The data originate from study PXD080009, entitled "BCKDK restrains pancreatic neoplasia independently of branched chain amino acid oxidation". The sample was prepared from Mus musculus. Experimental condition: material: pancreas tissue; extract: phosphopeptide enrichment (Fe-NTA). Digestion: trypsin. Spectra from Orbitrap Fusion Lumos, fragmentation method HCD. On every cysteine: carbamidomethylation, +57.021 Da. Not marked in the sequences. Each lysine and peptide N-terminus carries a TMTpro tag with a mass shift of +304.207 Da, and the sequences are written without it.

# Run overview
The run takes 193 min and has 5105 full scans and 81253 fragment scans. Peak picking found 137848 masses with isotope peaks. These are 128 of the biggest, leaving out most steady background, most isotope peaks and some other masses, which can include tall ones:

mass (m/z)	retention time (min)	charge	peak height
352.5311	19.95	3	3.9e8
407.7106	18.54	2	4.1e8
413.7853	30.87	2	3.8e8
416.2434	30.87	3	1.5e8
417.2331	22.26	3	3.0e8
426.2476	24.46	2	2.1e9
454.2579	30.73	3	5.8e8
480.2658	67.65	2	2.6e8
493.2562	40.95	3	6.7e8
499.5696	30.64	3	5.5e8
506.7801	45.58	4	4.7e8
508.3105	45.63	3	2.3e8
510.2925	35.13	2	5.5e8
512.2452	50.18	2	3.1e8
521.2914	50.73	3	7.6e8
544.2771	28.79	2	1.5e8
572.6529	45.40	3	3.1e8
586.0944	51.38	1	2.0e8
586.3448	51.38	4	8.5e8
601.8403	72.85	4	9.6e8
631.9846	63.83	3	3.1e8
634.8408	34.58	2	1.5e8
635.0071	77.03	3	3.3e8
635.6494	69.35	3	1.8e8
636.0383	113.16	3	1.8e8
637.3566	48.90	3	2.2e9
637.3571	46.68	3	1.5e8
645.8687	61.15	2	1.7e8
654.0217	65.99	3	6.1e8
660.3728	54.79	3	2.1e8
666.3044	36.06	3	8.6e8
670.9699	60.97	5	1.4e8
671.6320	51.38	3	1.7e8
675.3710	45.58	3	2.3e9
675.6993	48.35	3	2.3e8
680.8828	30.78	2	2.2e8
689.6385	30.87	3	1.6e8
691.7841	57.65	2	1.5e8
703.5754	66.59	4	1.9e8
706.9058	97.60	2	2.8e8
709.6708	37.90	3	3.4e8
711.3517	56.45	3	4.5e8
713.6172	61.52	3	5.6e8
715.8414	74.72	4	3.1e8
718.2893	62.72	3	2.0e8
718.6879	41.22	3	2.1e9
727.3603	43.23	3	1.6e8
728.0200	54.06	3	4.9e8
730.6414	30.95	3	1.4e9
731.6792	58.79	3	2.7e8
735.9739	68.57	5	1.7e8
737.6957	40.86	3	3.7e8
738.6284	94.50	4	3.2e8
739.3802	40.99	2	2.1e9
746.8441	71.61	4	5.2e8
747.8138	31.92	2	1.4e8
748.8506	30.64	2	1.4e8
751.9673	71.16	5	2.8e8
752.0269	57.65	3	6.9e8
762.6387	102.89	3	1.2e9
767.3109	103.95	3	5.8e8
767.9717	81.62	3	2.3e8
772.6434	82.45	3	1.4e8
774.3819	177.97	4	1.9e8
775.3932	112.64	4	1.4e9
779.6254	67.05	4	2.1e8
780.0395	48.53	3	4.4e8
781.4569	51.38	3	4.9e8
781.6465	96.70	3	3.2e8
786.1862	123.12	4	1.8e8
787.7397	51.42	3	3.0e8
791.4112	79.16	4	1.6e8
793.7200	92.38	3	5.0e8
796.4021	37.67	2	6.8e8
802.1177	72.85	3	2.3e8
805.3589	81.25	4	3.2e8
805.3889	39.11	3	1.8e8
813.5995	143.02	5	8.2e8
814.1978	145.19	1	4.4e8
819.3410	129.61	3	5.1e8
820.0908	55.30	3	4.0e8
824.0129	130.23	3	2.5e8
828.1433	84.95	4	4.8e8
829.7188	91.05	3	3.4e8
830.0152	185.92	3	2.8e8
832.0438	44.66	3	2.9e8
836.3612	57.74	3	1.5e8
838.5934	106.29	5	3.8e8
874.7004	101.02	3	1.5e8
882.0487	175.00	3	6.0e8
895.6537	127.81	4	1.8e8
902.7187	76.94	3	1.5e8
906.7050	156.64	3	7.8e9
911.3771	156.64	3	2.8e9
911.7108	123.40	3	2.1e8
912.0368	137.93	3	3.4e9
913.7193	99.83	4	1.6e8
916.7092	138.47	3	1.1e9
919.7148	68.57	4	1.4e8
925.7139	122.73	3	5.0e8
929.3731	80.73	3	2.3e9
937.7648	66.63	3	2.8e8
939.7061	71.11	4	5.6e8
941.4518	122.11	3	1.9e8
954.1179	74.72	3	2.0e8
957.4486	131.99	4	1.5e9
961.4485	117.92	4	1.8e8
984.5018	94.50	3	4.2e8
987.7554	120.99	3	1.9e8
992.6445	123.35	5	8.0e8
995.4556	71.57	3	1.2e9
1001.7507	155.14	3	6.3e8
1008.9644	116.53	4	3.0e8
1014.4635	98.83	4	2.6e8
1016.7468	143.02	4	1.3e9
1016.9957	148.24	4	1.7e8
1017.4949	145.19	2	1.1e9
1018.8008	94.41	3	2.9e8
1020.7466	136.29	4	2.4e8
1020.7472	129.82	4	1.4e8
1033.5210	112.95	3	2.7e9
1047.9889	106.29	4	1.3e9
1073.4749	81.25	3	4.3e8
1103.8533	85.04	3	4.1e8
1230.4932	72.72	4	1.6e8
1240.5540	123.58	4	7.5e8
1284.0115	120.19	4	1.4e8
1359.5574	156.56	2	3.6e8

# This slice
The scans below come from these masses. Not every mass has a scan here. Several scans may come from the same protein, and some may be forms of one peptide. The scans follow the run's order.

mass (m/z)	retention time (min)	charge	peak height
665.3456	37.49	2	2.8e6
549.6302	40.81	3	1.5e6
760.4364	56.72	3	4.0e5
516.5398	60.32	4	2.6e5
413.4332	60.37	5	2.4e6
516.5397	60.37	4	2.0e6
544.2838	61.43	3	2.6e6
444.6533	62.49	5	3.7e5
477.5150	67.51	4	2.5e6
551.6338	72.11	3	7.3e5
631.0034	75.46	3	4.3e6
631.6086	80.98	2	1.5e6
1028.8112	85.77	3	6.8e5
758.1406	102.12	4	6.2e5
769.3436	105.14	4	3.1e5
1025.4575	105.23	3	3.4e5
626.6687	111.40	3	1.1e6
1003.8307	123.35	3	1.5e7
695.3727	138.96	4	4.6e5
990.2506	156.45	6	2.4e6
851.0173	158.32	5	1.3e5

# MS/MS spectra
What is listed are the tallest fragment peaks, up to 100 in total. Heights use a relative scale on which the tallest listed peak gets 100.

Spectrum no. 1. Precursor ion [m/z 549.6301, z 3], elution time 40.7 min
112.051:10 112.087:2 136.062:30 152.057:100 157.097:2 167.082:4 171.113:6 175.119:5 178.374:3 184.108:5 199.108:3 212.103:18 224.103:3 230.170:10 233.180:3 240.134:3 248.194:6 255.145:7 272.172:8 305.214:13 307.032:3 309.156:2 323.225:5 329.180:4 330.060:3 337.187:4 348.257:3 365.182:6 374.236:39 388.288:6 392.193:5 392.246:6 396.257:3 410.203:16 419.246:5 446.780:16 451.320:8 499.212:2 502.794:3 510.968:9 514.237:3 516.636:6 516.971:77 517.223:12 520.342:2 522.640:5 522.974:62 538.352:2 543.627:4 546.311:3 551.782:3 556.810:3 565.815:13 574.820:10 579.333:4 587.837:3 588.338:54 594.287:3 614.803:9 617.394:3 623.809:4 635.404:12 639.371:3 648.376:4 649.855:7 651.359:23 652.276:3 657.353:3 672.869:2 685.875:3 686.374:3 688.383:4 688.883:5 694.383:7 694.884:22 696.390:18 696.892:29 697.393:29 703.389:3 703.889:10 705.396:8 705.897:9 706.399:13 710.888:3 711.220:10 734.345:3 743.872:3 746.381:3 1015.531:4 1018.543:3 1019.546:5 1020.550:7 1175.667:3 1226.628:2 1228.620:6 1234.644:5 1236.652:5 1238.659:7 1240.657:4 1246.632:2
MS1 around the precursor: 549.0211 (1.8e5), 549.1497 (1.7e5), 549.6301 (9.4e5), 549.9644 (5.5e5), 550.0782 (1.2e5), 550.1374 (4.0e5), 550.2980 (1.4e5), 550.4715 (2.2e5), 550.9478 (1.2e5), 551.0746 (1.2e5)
Identified fragments:
175.119	y(1)
272.172	y(2)
396.257	y(4)²⁺
446.780	y(5)²⁺
1175.667	y(8)
588.338	y(8)²⁺
255.145	y(2)-NH3
502.794	y(6)-NH3²⁺
579.333	y(8)-H2O²⁺
657.353	b(4)-H3PO4
639.371	b(7)-H3PO4²⁺
516.971	precursor-H3PO4³⁺
543.627	precursor-H2O³⁺
112.087	immonium R-NH3
305.214	cleaved tag
What it could be: {"S[Phospho]PGETSKPR": "favoured, 70%"}
From: NSFL1 cofactor p47 (Nsfl1c, Q9CZ44), if the peptide is right

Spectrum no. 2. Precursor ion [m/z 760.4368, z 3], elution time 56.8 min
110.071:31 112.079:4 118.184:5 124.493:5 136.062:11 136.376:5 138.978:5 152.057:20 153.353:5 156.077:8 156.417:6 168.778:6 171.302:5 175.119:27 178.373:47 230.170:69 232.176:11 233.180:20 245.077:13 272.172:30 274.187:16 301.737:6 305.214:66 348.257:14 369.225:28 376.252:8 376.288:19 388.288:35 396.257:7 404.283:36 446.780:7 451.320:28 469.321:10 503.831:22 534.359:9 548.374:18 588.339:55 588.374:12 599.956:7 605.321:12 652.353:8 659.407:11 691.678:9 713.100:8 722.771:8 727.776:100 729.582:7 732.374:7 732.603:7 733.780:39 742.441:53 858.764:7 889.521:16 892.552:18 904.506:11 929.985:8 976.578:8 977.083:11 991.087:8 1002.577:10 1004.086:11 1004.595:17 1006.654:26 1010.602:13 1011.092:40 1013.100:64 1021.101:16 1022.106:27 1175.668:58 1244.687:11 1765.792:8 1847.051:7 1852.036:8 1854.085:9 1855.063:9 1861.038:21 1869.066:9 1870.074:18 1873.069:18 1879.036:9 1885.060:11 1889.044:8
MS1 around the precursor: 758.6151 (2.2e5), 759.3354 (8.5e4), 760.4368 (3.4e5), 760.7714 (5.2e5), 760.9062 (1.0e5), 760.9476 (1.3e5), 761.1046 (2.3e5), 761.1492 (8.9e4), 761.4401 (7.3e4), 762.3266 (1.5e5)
Identified fragments:
175.119	y(1)
272.172	y(2)
396.257	y(4)²⁺
892.552	y(5)
446.780	y(5)²⁺
1175.668	y(8)
588.339	y(8)²⁺
404.283	b(1)
469.321	b(3)²⁺
1244.687	y(9)-H3PO4
889.521	y(11)-H3PO4²⁺
1006.654	b(4)-H3PO4
503.831	b(4)-H3PO4²⁺
376.288	a(1)
727.776	precursor-H3PO4³⁺
904.506	PGETSK internal
305.214	cleaved tag
What it could be: {"VTKS[Phospho]PGETSKPR": "secure, 99%"}
From: NSFL1 cofactor p47 (Nsfl1c, Q9CZ44)

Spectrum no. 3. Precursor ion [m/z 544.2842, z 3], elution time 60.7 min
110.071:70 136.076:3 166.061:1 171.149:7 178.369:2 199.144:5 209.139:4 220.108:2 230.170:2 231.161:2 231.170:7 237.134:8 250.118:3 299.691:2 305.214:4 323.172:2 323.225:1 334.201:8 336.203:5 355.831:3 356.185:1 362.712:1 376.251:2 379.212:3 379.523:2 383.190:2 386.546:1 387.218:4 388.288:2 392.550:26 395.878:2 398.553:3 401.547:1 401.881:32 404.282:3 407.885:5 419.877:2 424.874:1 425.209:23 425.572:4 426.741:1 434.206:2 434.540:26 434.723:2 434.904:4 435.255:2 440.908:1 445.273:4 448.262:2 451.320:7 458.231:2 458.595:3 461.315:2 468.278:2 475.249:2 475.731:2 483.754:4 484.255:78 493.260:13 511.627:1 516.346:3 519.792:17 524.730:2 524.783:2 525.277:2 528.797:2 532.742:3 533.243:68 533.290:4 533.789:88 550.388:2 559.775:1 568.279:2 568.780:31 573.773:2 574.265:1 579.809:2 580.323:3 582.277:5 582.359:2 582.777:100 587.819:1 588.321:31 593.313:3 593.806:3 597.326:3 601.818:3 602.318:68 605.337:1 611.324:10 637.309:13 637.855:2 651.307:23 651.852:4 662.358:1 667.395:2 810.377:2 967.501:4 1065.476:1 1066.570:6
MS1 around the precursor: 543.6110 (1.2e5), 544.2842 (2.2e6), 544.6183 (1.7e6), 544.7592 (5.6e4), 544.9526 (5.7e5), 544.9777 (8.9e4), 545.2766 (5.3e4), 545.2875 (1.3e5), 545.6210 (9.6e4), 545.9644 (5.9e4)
Identified fragments:
231.170	y(2)
461.315	b(1)
231.161	b(1)²⁺
299.691	b(2)²⁺
383.190	b(3)²⁺
475.731	b(5)²⁺
1065.476	b(6)
533.243	b(6)²⁺
582.777	b(7)²⁺
651.307	b(8)²⁺
667.395	b(3)-H3PO4
334.201	b(3)-H3PO4²⁺
362.712	b(4)-H3PO4²⁺
426.741	b(5)-H3PO4²⁺
967.501	b(6)-H3PO4
484.255	b(6)-H3PO4²⁺
524.730	b(6)-NH3²⁺
1066.570	b(7)-H3PO4
533.789	b(7)-H3PO4²⁺
573.773	b(7)-H2O²⁺
574.265	b(7)-NH3²⁺
602.318	b(8)-H3PO4²⁺
651.852	b(9)-H3PO4²⁺
511.627	precursor-H3PO4³⁺
171.149	VV-CO internal
199.144	VV internal
209.139	VH-CO internal
237.134	VH internal
336.203	VHV internal
110.071	immonium H
305.214	cleaved tag
What it could be: {"RHS[Phospho]GQDVHVVL": "secure, 99%"}
From: NSFL1 cofactor p47 (Nsfl1c, Q9CZ44)

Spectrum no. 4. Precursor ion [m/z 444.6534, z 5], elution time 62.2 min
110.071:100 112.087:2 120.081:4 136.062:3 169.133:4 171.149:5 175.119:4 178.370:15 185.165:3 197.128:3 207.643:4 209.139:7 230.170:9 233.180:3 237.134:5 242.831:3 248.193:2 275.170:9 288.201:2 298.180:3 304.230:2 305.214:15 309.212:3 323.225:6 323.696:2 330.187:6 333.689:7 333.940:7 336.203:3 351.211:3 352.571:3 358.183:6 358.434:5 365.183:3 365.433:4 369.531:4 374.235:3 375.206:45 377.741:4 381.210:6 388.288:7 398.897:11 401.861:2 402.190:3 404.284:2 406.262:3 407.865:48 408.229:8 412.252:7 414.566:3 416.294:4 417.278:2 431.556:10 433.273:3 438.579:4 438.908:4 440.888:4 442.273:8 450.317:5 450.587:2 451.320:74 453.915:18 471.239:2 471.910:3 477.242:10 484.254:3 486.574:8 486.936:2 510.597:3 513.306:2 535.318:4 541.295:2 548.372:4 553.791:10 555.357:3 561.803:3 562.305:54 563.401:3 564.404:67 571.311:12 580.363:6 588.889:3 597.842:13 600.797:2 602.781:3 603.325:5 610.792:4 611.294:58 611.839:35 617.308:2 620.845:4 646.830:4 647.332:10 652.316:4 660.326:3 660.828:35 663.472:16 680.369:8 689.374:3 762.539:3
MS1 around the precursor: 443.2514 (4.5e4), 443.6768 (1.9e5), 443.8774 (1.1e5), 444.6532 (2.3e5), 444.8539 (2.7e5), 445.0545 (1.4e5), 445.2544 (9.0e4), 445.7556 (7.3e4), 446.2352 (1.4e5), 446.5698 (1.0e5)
Identified fragments:
451.320	y(1)
564.404	y(2)
663.472	y(3)
762.539	y(4)
309.212	b(2)²⁺
377.741	b(3)²⁺
611.294	b(7)²⁺
407.865	b(7)³⁺
660.828	b(8)²⁺
440.888	b(8)³⁺
486.574	b(9)³⁺
412.252	b(4)-H3PO4²⁺
562.305	b(7)-H3PO4²⁺
602.781	b(7)-NH3²⁺
611.839	b(8)-H3PO4²⁺
652.316	b(8)-NH3²⁺
680.369	b(9)-H3PO4²⁺
209.139	VH-CO internal
237.134	VH internal
336.203	VHV internal
110.071	immonium H
112.087	immonium R-NH3
305.214	cleaved tag
What it could be: {"RRHS[Phospho]GQDVHVVLK": "secure, 99%"}
From: NSFL1 cofactor p47 (Nsfl1c, Q9CZ44)

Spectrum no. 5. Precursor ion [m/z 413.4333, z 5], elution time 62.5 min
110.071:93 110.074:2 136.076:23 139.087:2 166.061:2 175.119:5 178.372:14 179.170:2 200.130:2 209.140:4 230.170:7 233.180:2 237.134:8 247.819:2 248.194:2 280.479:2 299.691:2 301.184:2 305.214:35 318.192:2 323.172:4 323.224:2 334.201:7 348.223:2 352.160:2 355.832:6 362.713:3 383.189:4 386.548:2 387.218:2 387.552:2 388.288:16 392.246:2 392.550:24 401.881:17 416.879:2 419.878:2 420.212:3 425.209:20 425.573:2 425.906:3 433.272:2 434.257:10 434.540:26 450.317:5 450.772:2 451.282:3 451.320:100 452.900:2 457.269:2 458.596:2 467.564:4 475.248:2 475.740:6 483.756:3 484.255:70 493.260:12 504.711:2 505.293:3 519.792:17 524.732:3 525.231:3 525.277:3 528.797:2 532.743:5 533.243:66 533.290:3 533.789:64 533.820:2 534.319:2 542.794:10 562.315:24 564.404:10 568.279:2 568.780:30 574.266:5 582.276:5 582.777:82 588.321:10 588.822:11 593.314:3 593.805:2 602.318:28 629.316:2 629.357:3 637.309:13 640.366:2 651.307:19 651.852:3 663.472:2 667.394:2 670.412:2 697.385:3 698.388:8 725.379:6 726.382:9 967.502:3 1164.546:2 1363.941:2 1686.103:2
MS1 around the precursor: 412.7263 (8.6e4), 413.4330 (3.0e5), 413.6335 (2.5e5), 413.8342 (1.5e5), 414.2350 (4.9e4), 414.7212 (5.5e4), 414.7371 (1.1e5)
Compared with scan 4, the neutral mass is about 156.10 Da lighter. Shared peaks include scan 4's y(1), y(2) and y(3). Moved by the same mass, divided by the ion's charge: that scan's b(3)²⁺ to 299.691 (b(2)²⁺ here), b(7)²⁺ to 533.243 (b(6)²⁺ here), b(7)³⁺ to 355.832 (b(6)³⁺ here), b(8)²⁺ to 582.777 (b(7)²⁺ here), b(9)³⁺ to 434.540 (b(8)³⁺ here).
Identified fragments:
451.320	y(1)
564.404	y(2)
663.472	y(3)
299.691	b(2)²⁺
200.130	b(2)³⁺
383.189	b(3)²⁺
533.243	b(6)²⁺
355.832	b(6)³⁺
1164.546	b(7)
582.777	b(7)²⁺
651.307	b(8)²⁺
434.540	b(8)³⁺
467.564	b(9)³⁺
667.394	b(3)-H3PO4
334.201	b(3)-H3PO4²⁺
362.713	b(4)-H3PO4²⁺
967.502	b(6)-H3PO4
484.255	b(6)-H3PO4²⁺
524.732	b(6)-NH3²⁺
533.789	b(7)-H3PO4²⁺
574.266	b(7)-NH3²⁺
602.318	b(8)-H3PO4²⁺
651.852	b(9)-H3PO4²⁺
209.140	VH-CO internal
237.134	VH internal
352.160	DVH internal
110.071	immonium H
305.214	cleaved tag
525.231	b(6)-NH3²⁺ M+1
What it could be: {"RHS[Phospho]GQDVHVVLK": "secure, 99%"}
From: NSFL1 cofactor p47 (Nsfl1c, Q9CZ44)

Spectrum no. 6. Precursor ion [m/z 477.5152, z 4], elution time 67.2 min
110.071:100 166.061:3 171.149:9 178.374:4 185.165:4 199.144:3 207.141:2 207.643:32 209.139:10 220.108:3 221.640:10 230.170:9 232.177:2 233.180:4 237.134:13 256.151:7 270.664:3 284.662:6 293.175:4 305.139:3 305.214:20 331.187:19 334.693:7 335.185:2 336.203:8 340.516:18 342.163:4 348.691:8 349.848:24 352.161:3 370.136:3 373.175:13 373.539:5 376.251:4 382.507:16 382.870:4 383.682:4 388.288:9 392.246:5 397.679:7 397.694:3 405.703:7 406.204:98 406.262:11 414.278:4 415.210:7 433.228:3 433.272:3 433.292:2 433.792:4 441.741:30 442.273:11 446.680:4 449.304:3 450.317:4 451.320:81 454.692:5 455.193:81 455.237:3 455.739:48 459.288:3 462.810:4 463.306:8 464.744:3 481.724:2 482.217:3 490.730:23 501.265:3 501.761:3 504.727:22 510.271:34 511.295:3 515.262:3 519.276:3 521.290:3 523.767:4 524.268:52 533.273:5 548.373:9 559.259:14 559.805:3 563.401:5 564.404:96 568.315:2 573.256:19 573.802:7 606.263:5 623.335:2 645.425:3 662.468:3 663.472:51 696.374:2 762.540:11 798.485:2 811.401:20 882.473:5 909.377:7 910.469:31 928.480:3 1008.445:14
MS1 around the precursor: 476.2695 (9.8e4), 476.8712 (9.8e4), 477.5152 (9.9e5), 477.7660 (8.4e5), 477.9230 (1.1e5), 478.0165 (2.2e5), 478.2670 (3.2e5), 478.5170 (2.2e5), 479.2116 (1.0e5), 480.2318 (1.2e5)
Relative to scan 5, this peptide measures about 156.10 Da lighter. The peaks in common include scan 5's y(1), y(2) and y(3). Moved by the same mass, divided by the ion's charge: that scan's b(2)²⁺ to 221.640 (b(1)²⁺ here), b(3)²⁺ to 305.139 (b(2)²⁺ here), b(6)²⁺ to 455.193 (b(5)²⁺ here), b(7) to 1008.445 (b(6) here), b(7)²⁺ to 504.727 (b(6)²⁺ here).
Identified fragments:
451.320	y(1)
564.404	y(2)
663.472	y(3)
762.540	y(4)
442.273	b(1)
221.640	b(1)²⁺
305.139	b(2)²⁺
397.679	b(4)²⁺
909.377	b(5)
455.193	b(5)²⁺
1008.445	b(6)
504.727	b(6)²⁺
573.256	b(7)²⁺
382.507	b(7)³⁺
511.295	b(2)-H3PO4
256.151	b(2)-H3PO4²⁺
568.315	b(3)-H3PO4
284.662	b(3)-H3PO4²⁺
696.374	b(4)-H3PO4
348.691	b(4)-H3PO4²⁺
811.401	b(5)-H3PO4
406.204	b(5)-H3PO4²⁺
446.680	b(5)-NH3²⁺
910.469	b(6)-H3PO4
455.739	b(6)-H3PO4²⁺
524.268	b(7)-H3PO4²⁺
573.802	b(8)-H3PO4²⁺
623.335	b(9)-H3PO4²⁺
414.278	a(1)
171.149	VV-CO internal
199.144	VV internal
209.139	VH-CO internal
237.134	VH internal
336.203	VHV internal
352.161	DVH internal
110.071	immonium H
305.214	cleaved tag
What it could be: {"HS[Phospho]GQDVHVVLK": "secure, 99%"}
From: NSFL1 cofactor p47 (Nsfl1c, Q9CZ44)

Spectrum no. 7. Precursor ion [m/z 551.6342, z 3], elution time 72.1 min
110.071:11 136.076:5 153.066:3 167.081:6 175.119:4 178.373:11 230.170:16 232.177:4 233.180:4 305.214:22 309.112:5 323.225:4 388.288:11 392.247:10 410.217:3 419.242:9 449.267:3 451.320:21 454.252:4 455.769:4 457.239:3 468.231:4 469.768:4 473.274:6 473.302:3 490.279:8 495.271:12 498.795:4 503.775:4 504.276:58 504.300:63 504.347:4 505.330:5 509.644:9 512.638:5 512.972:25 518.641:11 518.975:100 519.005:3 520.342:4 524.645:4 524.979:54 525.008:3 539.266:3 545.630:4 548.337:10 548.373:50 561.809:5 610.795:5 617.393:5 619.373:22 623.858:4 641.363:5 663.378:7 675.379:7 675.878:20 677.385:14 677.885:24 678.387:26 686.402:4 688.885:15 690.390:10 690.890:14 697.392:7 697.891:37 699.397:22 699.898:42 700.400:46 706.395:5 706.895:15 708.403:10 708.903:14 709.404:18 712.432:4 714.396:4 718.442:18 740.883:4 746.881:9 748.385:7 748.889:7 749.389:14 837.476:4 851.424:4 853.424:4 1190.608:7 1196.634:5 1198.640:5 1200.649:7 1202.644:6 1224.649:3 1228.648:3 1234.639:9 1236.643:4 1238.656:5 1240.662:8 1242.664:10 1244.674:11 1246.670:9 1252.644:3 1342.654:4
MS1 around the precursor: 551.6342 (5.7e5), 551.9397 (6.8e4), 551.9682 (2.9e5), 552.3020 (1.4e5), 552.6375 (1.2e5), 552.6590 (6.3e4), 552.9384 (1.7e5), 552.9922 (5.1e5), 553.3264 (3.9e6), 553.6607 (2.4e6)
Identified fragments:
175.119	y(1)
468.231	y(9)²⁺
392.247	b(1)
505.330	b(2)
619.373	b(3)
718.442	b(4)
545.630	precursor-H2O³⁺
305.214	cleaved tag
What it could be: {"SLNVSSSVNQASR": "probable, 90%"}
From: E3 ubiquitin-protein ligase HERC2 (Herc2, Q4U2R1)

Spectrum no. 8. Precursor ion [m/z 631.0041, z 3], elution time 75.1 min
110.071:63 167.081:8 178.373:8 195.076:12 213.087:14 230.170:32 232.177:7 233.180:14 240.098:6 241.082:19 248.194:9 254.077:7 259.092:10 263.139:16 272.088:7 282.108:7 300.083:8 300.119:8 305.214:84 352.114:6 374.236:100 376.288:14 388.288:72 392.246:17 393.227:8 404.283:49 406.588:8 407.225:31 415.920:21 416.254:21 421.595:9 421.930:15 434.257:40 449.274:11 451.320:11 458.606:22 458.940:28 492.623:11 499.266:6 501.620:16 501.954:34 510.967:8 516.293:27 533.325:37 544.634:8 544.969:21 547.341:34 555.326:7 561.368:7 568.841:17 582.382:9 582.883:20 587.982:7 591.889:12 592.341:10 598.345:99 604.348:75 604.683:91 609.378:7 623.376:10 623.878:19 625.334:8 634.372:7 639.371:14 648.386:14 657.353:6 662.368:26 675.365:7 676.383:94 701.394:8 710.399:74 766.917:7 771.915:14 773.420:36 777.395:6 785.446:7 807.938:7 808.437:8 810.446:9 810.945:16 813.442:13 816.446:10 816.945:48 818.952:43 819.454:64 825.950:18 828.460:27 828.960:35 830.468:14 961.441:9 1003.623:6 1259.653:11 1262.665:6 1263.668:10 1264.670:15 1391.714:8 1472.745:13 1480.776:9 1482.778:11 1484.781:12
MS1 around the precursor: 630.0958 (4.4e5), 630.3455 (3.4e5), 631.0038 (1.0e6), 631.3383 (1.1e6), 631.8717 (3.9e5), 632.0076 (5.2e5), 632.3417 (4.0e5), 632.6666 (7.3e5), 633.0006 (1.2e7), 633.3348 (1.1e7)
Identified fragments:
263.139	y(2)
516.293	y(4)
568.841	y(7)²⁺
710.399	y(10)²⁺
499.266	y(4)-NH3
701.394	y(10)-H2O²⁺
657.353	b(4)-H3PO4
639.371	b(7)-H3PO4²⁺
598.345	precursor-H3PO4³⁺
625.334	precursor-NH3³⁺
305.214	cleaved tag
What it could be: {"S[Phospho]PGETSKPRPF": "uncertain, 45%", "SPGET[Phospho]SKPRPF": "outside chance, 20%", "SPGETS[Phospho]KPRPF": "outside chance, 10%"}
From: NSFL1 cofactor p47 (Nsfl1c, Q9CZ44), if the peptide is right

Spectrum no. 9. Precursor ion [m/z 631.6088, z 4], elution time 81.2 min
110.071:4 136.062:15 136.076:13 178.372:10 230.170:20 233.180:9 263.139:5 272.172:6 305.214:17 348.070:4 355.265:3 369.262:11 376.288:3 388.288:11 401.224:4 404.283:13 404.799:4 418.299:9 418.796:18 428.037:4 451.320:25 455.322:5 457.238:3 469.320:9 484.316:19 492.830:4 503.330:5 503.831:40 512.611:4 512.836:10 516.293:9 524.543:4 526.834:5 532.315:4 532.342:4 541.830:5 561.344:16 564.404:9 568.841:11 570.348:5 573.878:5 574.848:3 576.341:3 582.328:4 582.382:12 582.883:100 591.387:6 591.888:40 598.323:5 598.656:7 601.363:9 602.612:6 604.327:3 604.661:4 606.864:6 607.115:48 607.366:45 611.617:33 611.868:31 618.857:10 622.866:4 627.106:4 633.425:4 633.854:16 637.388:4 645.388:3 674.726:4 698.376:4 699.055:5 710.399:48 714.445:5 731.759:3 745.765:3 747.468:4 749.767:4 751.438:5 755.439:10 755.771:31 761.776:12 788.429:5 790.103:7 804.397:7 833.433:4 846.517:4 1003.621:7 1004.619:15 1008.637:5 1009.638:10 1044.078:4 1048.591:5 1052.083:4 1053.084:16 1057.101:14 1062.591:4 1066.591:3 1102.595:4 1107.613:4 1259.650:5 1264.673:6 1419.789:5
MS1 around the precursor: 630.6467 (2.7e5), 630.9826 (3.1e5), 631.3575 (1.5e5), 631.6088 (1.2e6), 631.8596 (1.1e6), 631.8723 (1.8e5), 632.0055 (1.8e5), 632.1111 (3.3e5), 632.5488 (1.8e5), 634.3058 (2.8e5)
Compared with scan 2, this peptide measures about 244.12 Da heavier. The peaks in common include scan 2's b(1) and b(3)²⁺. Shifted by that mass, divided by the ion's charge: that scan's y(2) to 516.293 (y(4) here), y(5)²⁺ to 568.841 (y(7)²⁺ here), y(8) to 1419.789 (y(10) here), y(8)²⁺ to 710.399 (y(10)²⁺ here).
Identified fragments:
263.139	y(2)
516.293	y(4)
568.841	y(7)²⁺
1419.789	y(10)
710.399	y(10)²⁺
404.283	b(1)
469.320	b(3)²⁺
503.831	b(4)-H3PO4²⁺
645.388	b(7)-H3PO4²⁺
376.288	a(1)
607.115	precursor-H3PO4⁴⁺
627.106	precursor-H2O⁴⁺
305.214	cleaved tag
607.366	precursor-H3PO4⁴⁺ M+1
What it could be: {"VTKS[Phospho]PGETSKPRPF": "secure, 98%"}
From: NSFL1 cofactor p47 (Nsfl1c, Q9CZ44)

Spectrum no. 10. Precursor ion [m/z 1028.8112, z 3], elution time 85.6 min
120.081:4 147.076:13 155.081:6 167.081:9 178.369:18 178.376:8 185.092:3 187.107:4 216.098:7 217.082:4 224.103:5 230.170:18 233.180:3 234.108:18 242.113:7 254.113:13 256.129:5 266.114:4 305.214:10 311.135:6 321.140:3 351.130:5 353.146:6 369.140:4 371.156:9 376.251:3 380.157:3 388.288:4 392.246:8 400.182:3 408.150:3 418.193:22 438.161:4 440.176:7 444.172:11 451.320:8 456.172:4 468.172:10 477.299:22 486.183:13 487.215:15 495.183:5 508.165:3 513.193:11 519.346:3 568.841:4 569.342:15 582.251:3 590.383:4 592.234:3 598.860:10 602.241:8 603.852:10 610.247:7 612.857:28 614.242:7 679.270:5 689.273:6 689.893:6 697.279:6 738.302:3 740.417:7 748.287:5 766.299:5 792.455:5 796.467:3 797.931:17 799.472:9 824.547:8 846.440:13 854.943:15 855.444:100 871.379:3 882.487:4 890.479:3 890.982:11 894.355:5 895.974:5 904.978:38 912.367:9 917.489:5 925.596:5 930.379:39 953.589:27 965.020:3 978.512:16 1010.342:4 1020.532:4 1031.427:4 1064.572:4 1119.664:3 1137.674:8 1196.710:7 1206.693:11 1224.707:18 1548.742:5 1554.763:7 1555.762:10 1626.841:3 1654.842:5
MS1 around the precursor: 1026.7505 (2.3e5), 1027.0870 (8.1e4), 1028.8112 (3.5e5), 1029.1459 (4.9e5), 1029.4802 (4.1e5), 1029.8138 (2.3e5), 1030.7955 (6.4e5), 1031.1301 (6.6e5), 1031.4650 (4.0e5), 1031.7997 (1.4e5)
Identified fragments:
147.076	y(1)
234.108	y(2)
321.140	y(3)
418.193	y(4)
392.246	b(1)
824.547	b(2)
953.589	b(3)
477.299	b(3)²⁺
1137.674	b(5)
569.342	b(5)²⁺
1224.707	b(6)
612.857	b(6)²⁺
689.893	b(8)²⁺
740.417	b(9)²⁺
797.931	b(10)²⁺
855.444	b(11)²⁺
904.978	b(12)²⁺
978.512	b(13)²⁺
216.098	y(2)-H2O
217.082	y(2)-NH3
400.182	y(4)-H2O
487.215	y(5)-H3PO4
602.241	y(6)-H3PO4
689.273	y(7)-H3PO4
930.379	y(10)-H3PO4
1010.342	y(10)-H2O
1031.427	y(11)-H3PO4
1119.664	b(5)-H2O
1206.693	b(6)-H2O
603.852	b(6)-H2O²⁺
846.440	b(11)-H2O²⁺
895.974	b(12)-H2O²⁺
1020.532	b(14)-NH3²⁺
925.596	a(3)
1196.710	a(6)
155.081	PG internal
167.081	PS-H2O internal
185.092	PS internal
224.103	SPG-H2O internal
242.113	SPG internal
256.129	PGT internal
371.156	PGTD internal
444.172	PGSSD internal
486.183	PGTDD internal
120.081	immonium F
305.214	cleaved tag
What it could be: {"SKEPSSPGTDDVFTPGSSDS[Phospho]PSSQ": "secure, 98%"}
From: Sodium/hydrogen exchanger 1 (Slc9a1, Q61165)

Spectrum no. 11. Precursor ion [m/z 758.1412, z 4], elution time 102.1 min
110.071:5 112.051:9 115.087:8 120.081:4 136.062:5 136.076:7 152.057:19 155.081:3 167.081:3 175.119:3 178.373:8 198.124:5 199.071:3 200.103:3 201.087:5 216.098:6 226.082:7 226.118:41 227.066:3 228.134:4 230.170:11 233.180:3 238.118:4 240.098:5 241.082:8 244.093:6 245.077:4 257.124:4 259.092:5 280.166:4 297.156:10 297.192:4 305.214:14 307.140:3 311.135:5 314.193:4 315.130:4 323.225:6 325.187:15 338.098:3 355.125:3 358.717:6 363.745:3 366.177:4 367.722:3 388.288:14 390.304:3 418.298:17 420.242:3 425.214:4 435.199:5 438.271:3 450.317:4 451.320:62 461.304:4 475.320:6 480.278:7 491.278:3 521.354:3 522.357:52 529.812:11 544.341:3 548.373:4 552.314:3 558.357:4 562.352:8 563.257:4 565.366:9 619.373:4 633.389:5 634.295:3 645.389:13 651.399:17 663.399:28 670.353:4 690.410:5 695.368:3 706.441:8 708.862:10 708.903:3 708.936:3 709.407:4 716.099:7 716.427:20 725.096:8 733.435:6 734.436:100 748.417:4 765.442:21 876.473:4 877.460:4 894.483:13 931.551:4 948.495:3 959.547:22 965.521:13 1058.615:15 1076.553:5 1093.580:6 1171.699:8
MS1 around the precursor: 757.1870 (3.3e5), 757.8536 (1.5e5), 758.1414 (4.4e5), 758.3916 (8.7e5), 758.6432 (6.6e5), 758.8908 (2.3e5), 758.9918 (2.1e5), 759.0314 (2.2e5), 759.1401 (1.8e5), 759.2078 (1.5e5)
Identified fragments:
451.320	y(1)
522.357	y(2)
651.399	y(3)
765.442	y(4)
894.483	y(5)
965.521	y(6)
1093.580	y(7)
695.368	y(10)²⁺
418.298	b(1)
475.320	b(2)
562.352	b(3)
663.399	b(4)
734.436	b(5)
959.547	b(7)
1058.615	b(8)
1171.699	b(9)
633.389	y(3)-H2O
748.417	y(4)-NH3
876.473	y(5)-H2O
877.460	y(5)-NH3
948.495	y(6)-NH3
1076.553	y(7)-NH3
544.341	b(3)-H2O
645.389	b(4)-H2O
716.427	b(5)-H2O
390.304	a(1)
706.441	a(5)
931.551	a(7)
198.124	PQ-CO internal
200.103	AQ internal
201.087	AE internal
216.098	NT internal
226.082	EN-H2O internal
226.118	PQ internal
228.134	QV internal
244.093	EN internal
257.124	QQ internal
297.156	APQ internal
315.130	AEN internal
325.187	PQV internal
425.214	PAQQ internal
438.271	PQVL internal
552.314	PQVLN internal
305.214	cleaved tag
What it could be: {"LGSTAPQVLNTSS[Phospho]PAQQAENEAK": "favoured, 70%", "LGSTAPQVLNTS[Phospho]SPAQQAENEAK": "outside chance, 15%", "LGSTAPQVLNT[Phospho]SSPAQQAENEAK": "outside chance, 10%"}
From: NSFL1 cofactor p47 (Nsfl1c, Q9CZ44)

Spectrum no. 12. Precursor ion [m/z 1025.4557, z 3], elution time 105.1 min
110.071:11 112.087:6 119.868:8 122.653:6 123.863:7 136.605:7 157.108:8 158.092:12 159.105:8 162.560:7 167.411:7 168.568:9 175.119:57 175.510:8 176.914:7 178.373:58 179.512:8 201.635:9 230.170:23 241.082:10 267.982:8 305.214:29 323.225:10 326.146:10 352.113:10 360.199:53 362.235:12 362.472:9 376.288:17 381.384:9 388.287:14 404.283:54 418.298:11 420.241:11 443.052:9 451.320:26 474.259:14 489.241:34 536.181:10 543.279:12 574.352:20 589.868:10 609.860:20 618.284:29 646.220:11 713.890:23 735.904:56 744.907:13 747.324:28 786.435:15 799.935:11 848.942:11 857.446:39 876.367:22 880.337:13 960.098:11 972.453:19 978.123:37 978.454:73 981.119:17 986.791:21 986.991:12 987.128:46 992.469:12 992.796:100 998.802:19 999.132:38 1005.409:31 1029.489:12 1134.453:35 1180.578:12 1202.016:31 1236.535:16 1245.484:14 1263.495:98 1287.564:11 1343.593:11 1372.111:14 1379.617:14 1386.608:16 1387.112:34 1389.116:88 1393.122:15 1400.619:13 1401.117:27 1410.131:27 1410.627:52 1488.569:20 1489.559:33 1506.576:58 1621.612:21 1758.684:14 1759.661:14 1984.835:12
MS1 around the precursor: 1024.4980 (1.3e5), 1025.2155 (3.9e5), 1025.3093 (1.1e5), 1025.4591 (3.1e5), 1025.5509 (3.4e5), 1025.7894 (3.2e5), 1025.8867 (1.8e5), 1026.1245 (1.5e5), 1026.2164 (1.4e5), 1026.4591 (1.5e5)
Identified fragments:
175.119	y(1)
360.199	y(3)
489.241	y(4)
618.284	y(5)
747.324	y(6)
876.367	y(7)
1005.409	y(8)
1134.453	y(9)
1263.495	y(10)
1506.576	y(12)
1621.612	y(13)
1984.835	y(16)
1202.016	y(19)²⁺
404.283	b(1)
157.108	y(1)-H2O
158.092	y(1)-NH3
1245.484	y(10)-H2O
1488.569	y(12)-H2O
1489.559	y(12)-NH3
1236.535	y(20)-H3PO4²⁺
574.352	b(3)-H3PO4
609.860	b(8)-H3PO4²⁺
735.904	b(10)-H3PO4²⁺
799.935	b(11)-H3PO4²⁺
857.446	b(12)-H3PO4²⁺
376.288	a(1)
992.796	precursor-H3PO4³⁺
110.071	immonium H
112.087	immonium R-NH3
305.214	cleaved tag
What it could be: {"VTS[Phospho]FRDLIHDQDEEEEEEEGQR": "probable, 95%"}
From: NSFL1 cofactor p47 (Nsfl1c, Q9CZ44)

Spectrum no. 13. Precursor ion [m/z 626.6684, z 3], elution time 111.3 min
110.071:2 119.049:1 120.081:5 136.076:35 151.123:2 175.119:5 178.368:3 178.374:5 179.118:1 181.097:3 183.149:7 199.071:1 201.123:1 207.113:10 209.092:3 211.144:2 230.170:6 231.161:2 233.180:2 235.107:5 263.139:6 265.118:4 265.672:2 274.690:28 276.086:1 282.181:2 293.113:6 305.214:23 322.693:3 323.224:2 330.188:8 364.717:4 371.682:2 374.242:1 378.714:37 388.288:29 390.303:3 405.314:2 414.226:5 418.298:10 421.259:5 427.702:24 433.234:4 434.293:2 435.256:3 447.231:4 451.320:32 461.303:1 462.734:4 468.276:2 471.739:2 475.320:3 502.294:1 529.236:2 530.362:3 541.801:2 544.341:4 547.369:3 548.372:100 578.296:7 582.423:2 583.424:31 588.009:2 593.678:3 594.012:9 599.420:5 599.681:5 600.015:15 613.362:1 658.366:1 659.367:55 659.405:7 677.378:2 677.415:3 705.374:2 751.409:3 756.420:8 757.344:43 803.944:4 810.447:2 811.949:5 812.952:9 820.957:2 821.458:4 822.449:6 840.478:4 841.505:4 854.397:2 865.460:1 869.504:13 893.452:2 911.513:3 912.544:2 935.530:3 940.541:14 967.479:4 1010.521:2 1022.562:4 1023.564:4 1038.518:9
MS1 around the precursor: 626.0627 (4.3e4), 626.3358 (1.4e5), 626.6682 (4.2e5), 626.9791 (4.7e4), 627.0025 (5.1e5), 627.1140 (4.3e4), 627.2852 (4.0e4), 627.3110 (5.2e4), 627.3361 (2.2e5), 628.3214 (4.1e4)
Identified fragments:
451.320	y(1)
548.372	y(2)
274.690	y(2)²⁺
677.415	y(3)
840.478	y(4)
911.513	y(5)
418.298	b(1)
475.320	b(2)
757.344	b(4)
854.397	b(5)
967.479	b(6)
1038.518	b(7)
434.293	y(1)-NH3
530.362	y(2)-H2O
659.405	y(3)-H2O
544.341	b(3)-H3PO4
659.367	b(4)-H3PO4
756.420	b(5)-H3PO4
869.504	b(6)-H3PO4
940.541	b(7)-H3PO4
390.303	a(1)
1010.521	a(7)
594.012	precursor-H3PO4³⁺
183.149	PL-CO internal
207.113	AY-CO internal
211.144	PL internal
235.107	AY internal
265.118	YE-CO internal
282.181	PLA internal
293.113	YE internal
136.076	immonium Y
305.214	cleaved tag
What it could be: {"IGS[Phospho]DPLAYEPK": "secure, 99%"}
From: Sodium/hydrogen exchanger 1 (Slc9a1, Q61165)

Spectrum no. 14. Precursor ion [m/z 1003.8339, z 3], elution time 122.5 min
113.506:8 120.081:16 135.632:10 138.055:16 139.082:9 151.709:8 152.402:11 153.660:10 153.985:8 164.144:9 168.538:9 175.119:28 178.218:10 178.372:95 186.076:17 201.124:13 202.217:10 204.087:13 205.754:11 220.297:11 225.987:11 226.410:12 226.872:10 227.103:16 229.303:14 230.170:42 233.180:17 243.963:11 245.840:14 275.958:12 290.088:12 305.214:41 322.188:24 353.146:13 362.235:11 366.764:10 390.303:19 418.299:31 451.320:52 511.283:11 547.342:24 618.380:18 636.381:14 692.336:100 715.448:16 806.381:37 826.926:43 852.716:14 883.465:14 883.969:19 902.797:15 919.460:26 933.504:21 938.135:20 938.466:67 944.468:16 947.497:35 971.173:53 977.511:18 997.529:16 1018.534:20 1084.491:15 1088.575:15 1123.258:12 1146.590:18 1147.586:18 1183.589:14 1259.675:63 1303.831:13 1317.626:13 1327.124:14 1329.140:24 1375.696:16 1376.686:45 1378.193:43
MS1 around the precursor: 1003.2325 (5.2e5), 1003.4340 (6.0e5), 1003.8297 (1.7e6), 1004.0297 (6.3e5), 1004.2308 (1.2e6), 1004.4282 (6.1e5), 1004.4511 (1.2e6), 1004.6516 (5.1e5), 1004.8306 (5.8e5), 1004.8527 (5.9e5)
Identified fragments:
175.119	y(1)
322.188	y(2)
692.336	y(6)
806.381	y(7)
919.460	y(8)
1018.534	y(9)
1146.590	y(10)
1259.675	y(11)
418.299	b(1)
547.342	b(2)
618.380	b(3)
826.926	b(9)-H3PO4²⁺
883.465	b(10)-H3PO4²⁺
947.497	b(11)-H3PO4²⁺
390.303	a(1)
971.173	precursor-H3PO4³⁺
120.081	immonium F
305.214	cleaved tag
883.969	b(10)-H3PO4²⁺ M+1
1147.586	y(10) M+1
What it could be: {"LEAKES[Phospho]CEDLQVLNPGSEFR": "secure, 99%"}
From: Serine/threonine-protein kinase Nek4 (Nek4, Q9Z1J2)

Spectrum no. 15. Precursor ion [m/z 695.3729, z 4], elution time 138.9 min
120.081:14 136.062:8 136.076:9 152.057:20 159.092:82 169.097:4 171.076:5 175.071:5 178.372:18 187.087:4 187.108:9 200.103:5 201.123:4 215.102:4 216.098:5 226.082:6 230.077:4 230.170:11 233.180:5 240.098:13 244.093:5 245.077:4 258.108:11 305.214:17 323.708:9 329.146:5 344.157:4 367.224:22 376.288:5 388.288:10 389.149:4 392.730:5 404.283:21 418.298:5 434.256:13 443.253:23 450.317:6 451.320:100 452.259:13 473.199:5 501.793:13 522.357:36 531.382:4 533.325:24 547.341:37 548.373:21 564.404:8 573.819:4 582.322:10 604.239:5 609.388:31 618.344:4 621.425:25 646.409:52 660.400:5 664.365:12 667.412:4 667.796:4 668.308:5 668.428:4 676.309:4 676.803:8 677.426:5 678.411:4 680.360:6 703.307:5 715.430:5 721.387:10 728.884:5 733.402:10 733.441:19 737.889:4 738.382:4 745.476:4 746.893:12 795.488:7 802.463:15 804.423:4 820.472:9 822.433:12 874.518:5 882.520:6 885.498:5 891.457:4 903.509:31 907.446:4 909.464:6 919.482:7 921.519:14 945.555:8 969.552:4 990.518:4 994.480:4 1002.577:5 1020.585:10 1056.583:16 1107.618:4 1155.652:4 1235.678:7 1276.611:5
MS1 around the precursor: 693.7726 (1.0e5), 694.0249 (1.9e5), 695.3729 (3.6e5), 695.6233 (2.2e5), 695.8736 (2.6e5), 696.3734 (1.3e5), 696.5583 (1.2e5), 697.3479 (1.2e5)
Identified fragments:
451.320	y(1)
522.357	y(2)
609.388	y(3)
795.488	y(5)
882.520	y(6)
969.552	y(7)
1056.583	y(8)
1155.652	y(9)
434.256	b(1)
547.341	b(2)
646.409	b(3)
733.441	b(4)
820.472	b(5)
921.519	b(6)
1020.585	b(7)
1107.618	b(8)
1235.678	b(10)
678.411	y(4)-H2O
715.430	b(4)-H2O
802.463	b(5)-H2O
903.509	b(6)-H2O
1002.577	b(7)-H2O
216.098	SGA internal
329.146	AQE internal
344.157	SGAQ internal
389.149	QEM internal
305.214	cleaved tag
What it could be: {"ELVSSTVSGAQEMVSSSVSSAK": "secure, 99%"}
From: Perilipin-3 (Plin3, Q9DBG5)
Probable second peptide in the scan: VVDDWANDGWGLK, 3+, precursor 695.04. Ions: y(2) 564.404, y(3) 621.425, b(4) 733.402, b(5) 919.482, b(6) 990.518, b(9) 1276.611

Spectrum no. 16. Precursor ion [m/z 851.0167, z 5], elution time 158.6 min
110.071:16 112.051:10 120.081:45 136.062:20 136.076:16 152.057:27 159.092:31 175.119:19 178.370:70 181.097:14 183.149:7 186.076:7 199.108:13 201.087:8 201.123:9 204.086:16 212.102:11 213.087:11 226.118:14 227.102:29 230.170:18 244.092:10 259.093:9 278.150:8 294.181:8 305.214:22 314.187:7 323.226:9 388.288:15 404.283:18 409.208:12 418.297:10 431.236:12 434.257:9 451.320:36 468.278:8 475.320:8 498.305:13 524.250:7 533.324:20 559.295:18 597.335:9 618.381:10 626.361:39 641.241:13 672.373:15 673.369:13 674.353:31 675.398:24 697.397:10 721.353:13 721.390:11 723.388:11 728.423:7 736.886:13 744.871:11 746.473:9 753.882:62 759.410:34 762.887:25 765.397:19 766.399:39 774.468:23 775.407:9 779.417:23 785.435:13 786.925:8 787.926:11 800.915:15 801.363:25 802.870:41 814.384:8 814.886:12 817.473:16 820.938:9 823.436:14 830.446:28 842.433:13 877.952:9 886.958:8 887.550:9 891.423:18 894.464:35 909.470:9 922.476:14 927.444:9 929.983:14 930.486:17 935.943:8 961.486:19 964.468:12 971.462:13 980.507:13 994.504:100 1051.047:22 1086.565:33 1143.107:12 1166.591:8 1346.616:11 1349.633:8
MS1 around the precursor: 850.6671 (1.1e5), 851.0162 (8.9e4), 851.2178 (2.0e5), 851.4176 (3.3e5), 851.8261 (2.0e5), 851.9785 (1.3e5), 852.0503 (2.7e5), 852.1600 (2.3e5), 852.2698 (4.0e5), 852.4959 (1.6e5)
Identified fragments:
175.119	y(1)
431.236	y(3)
559.295	y(4)
672.373	y(5)
759.410	y(6)
830.446	y(7)
961.486	y(8)
801.363	y(14)²⁺
964.468	b(6)
674.353	b(9)²⁺
779.417	b(11)²⁺
894.464	b(13)²⁺
929.983	b(14)²⁺
994.504	b(15)²⁺
1051.047	b(16)²⁺
1086.565	b(17)²⁺
1143.107	b(18)²⁺
820.938	b(12)-H2O²⁺
641.241	PPEDSD internal
159.092	immonium W
305.214	cleaved tag
930.486	b(14)²⁺ M+1
What it could be: {"SEAWADNRLPLTEAELALIAT[Phospho]PPEDSDMASLQQQR": "favoured, 70%", "SEAWADNRLPLTEAELALIATPPEDS[Phospho]DMASLQQQR": "outside chance, 30%"}
From: Perilipin-3 (Plin3, Q9DBG5)

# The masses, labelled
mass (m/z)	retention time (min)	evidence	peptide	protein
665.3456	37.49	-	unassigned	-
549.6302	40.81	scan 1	S[Phospho]PGETSKPR (uncertain)	Nsfl1c, if the peptide is right
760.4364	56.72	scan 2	VTKS[Phospho]PGETSKPR	Nsfl1c
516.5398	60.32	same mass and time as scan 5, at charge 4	RHS[Phospho]GQDVHVVLK	Nsfl1c
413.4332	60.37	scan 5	RHS[Phospho]GQDVHVVLK	Nsfl1c
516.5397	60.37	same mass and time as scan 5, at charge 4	RHS[Phospho]GQDVHVVLK	Nsfl1c
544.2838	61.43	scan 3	RHS[Phospho]GQDVHVVL	Nsfl1c
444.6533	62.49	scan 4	RRHS[Phospho]GQDVHVVLK	Nsfl1c
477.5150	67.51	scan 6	HS[Phospho]GQDVHVVLK	Nsfl1c
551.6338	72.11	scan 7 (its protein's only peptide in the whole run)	SLNVSSSVNQASR	Herc2 (rests on one peptide)
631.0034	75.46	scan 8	S[Phospho]PGETSKPRPF (only a guess)	Nsfl1c, if the peptide is right
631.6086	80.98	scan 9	VTKS[Phospho]PGETSKPRPF	Nsfl1c
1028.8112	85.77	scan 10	SKEPSSPGTDDVFTPGSSDS[Phospho]PSSQ	Slc9a1
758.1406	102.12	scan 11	LGSTAPQVLNTSS[Phospho]PAQQAENEAK (site uncertain)	Nsfl1c
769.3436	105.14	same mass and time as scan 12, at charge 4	VTS[Phospho]FRDLIHDQDEEEEEEEGQR	Nsfl1c
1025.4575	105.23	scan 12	VTS[Phospho]FRDLIHDQDEEEEEEEGQR	Nsfl1c
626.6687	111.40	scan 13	IGS[Phospho]DPLAYEPK	Slc9a1
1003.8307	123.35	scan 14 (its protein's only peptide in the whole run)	LEAKES[Phospho]CEDLQVLNPGSEFR	Nek4 (rests on one peptide)
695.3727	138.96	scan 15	ELVSSTVSGAQEMVSSSVSSAK	Plin3
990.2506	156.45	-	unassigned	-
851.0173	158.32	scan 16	SEAWADNRLPLTEAELALIAT[Phospho]PPEDSDMASLQQQR (site uncertain)	Plin3

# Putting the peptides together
- Scans 2, 3, 4, 5, 6, 9, 11 and 12: 8 peptides of NSFL1 cofactor p47 (Nsfl1c, Q9CZ44). These scans cover residues 72-93, 137-150, 173-185 and 260-282 of its 370 residues. Scans 1 and 8 may belong here too.
- Scans 10 and 13: 2 peptides of Sodium/hydrogen exchanger 1 (Slc9a1, Q61165). These scans cover residues 705-715 and 771-794 of its 820 residues.
- Scans 15 and 16: 2 peptides of Perilipin-3 (Plin3, Q9DBG5). These scans cover residues 123-144 and 200-234 of its 437 residues.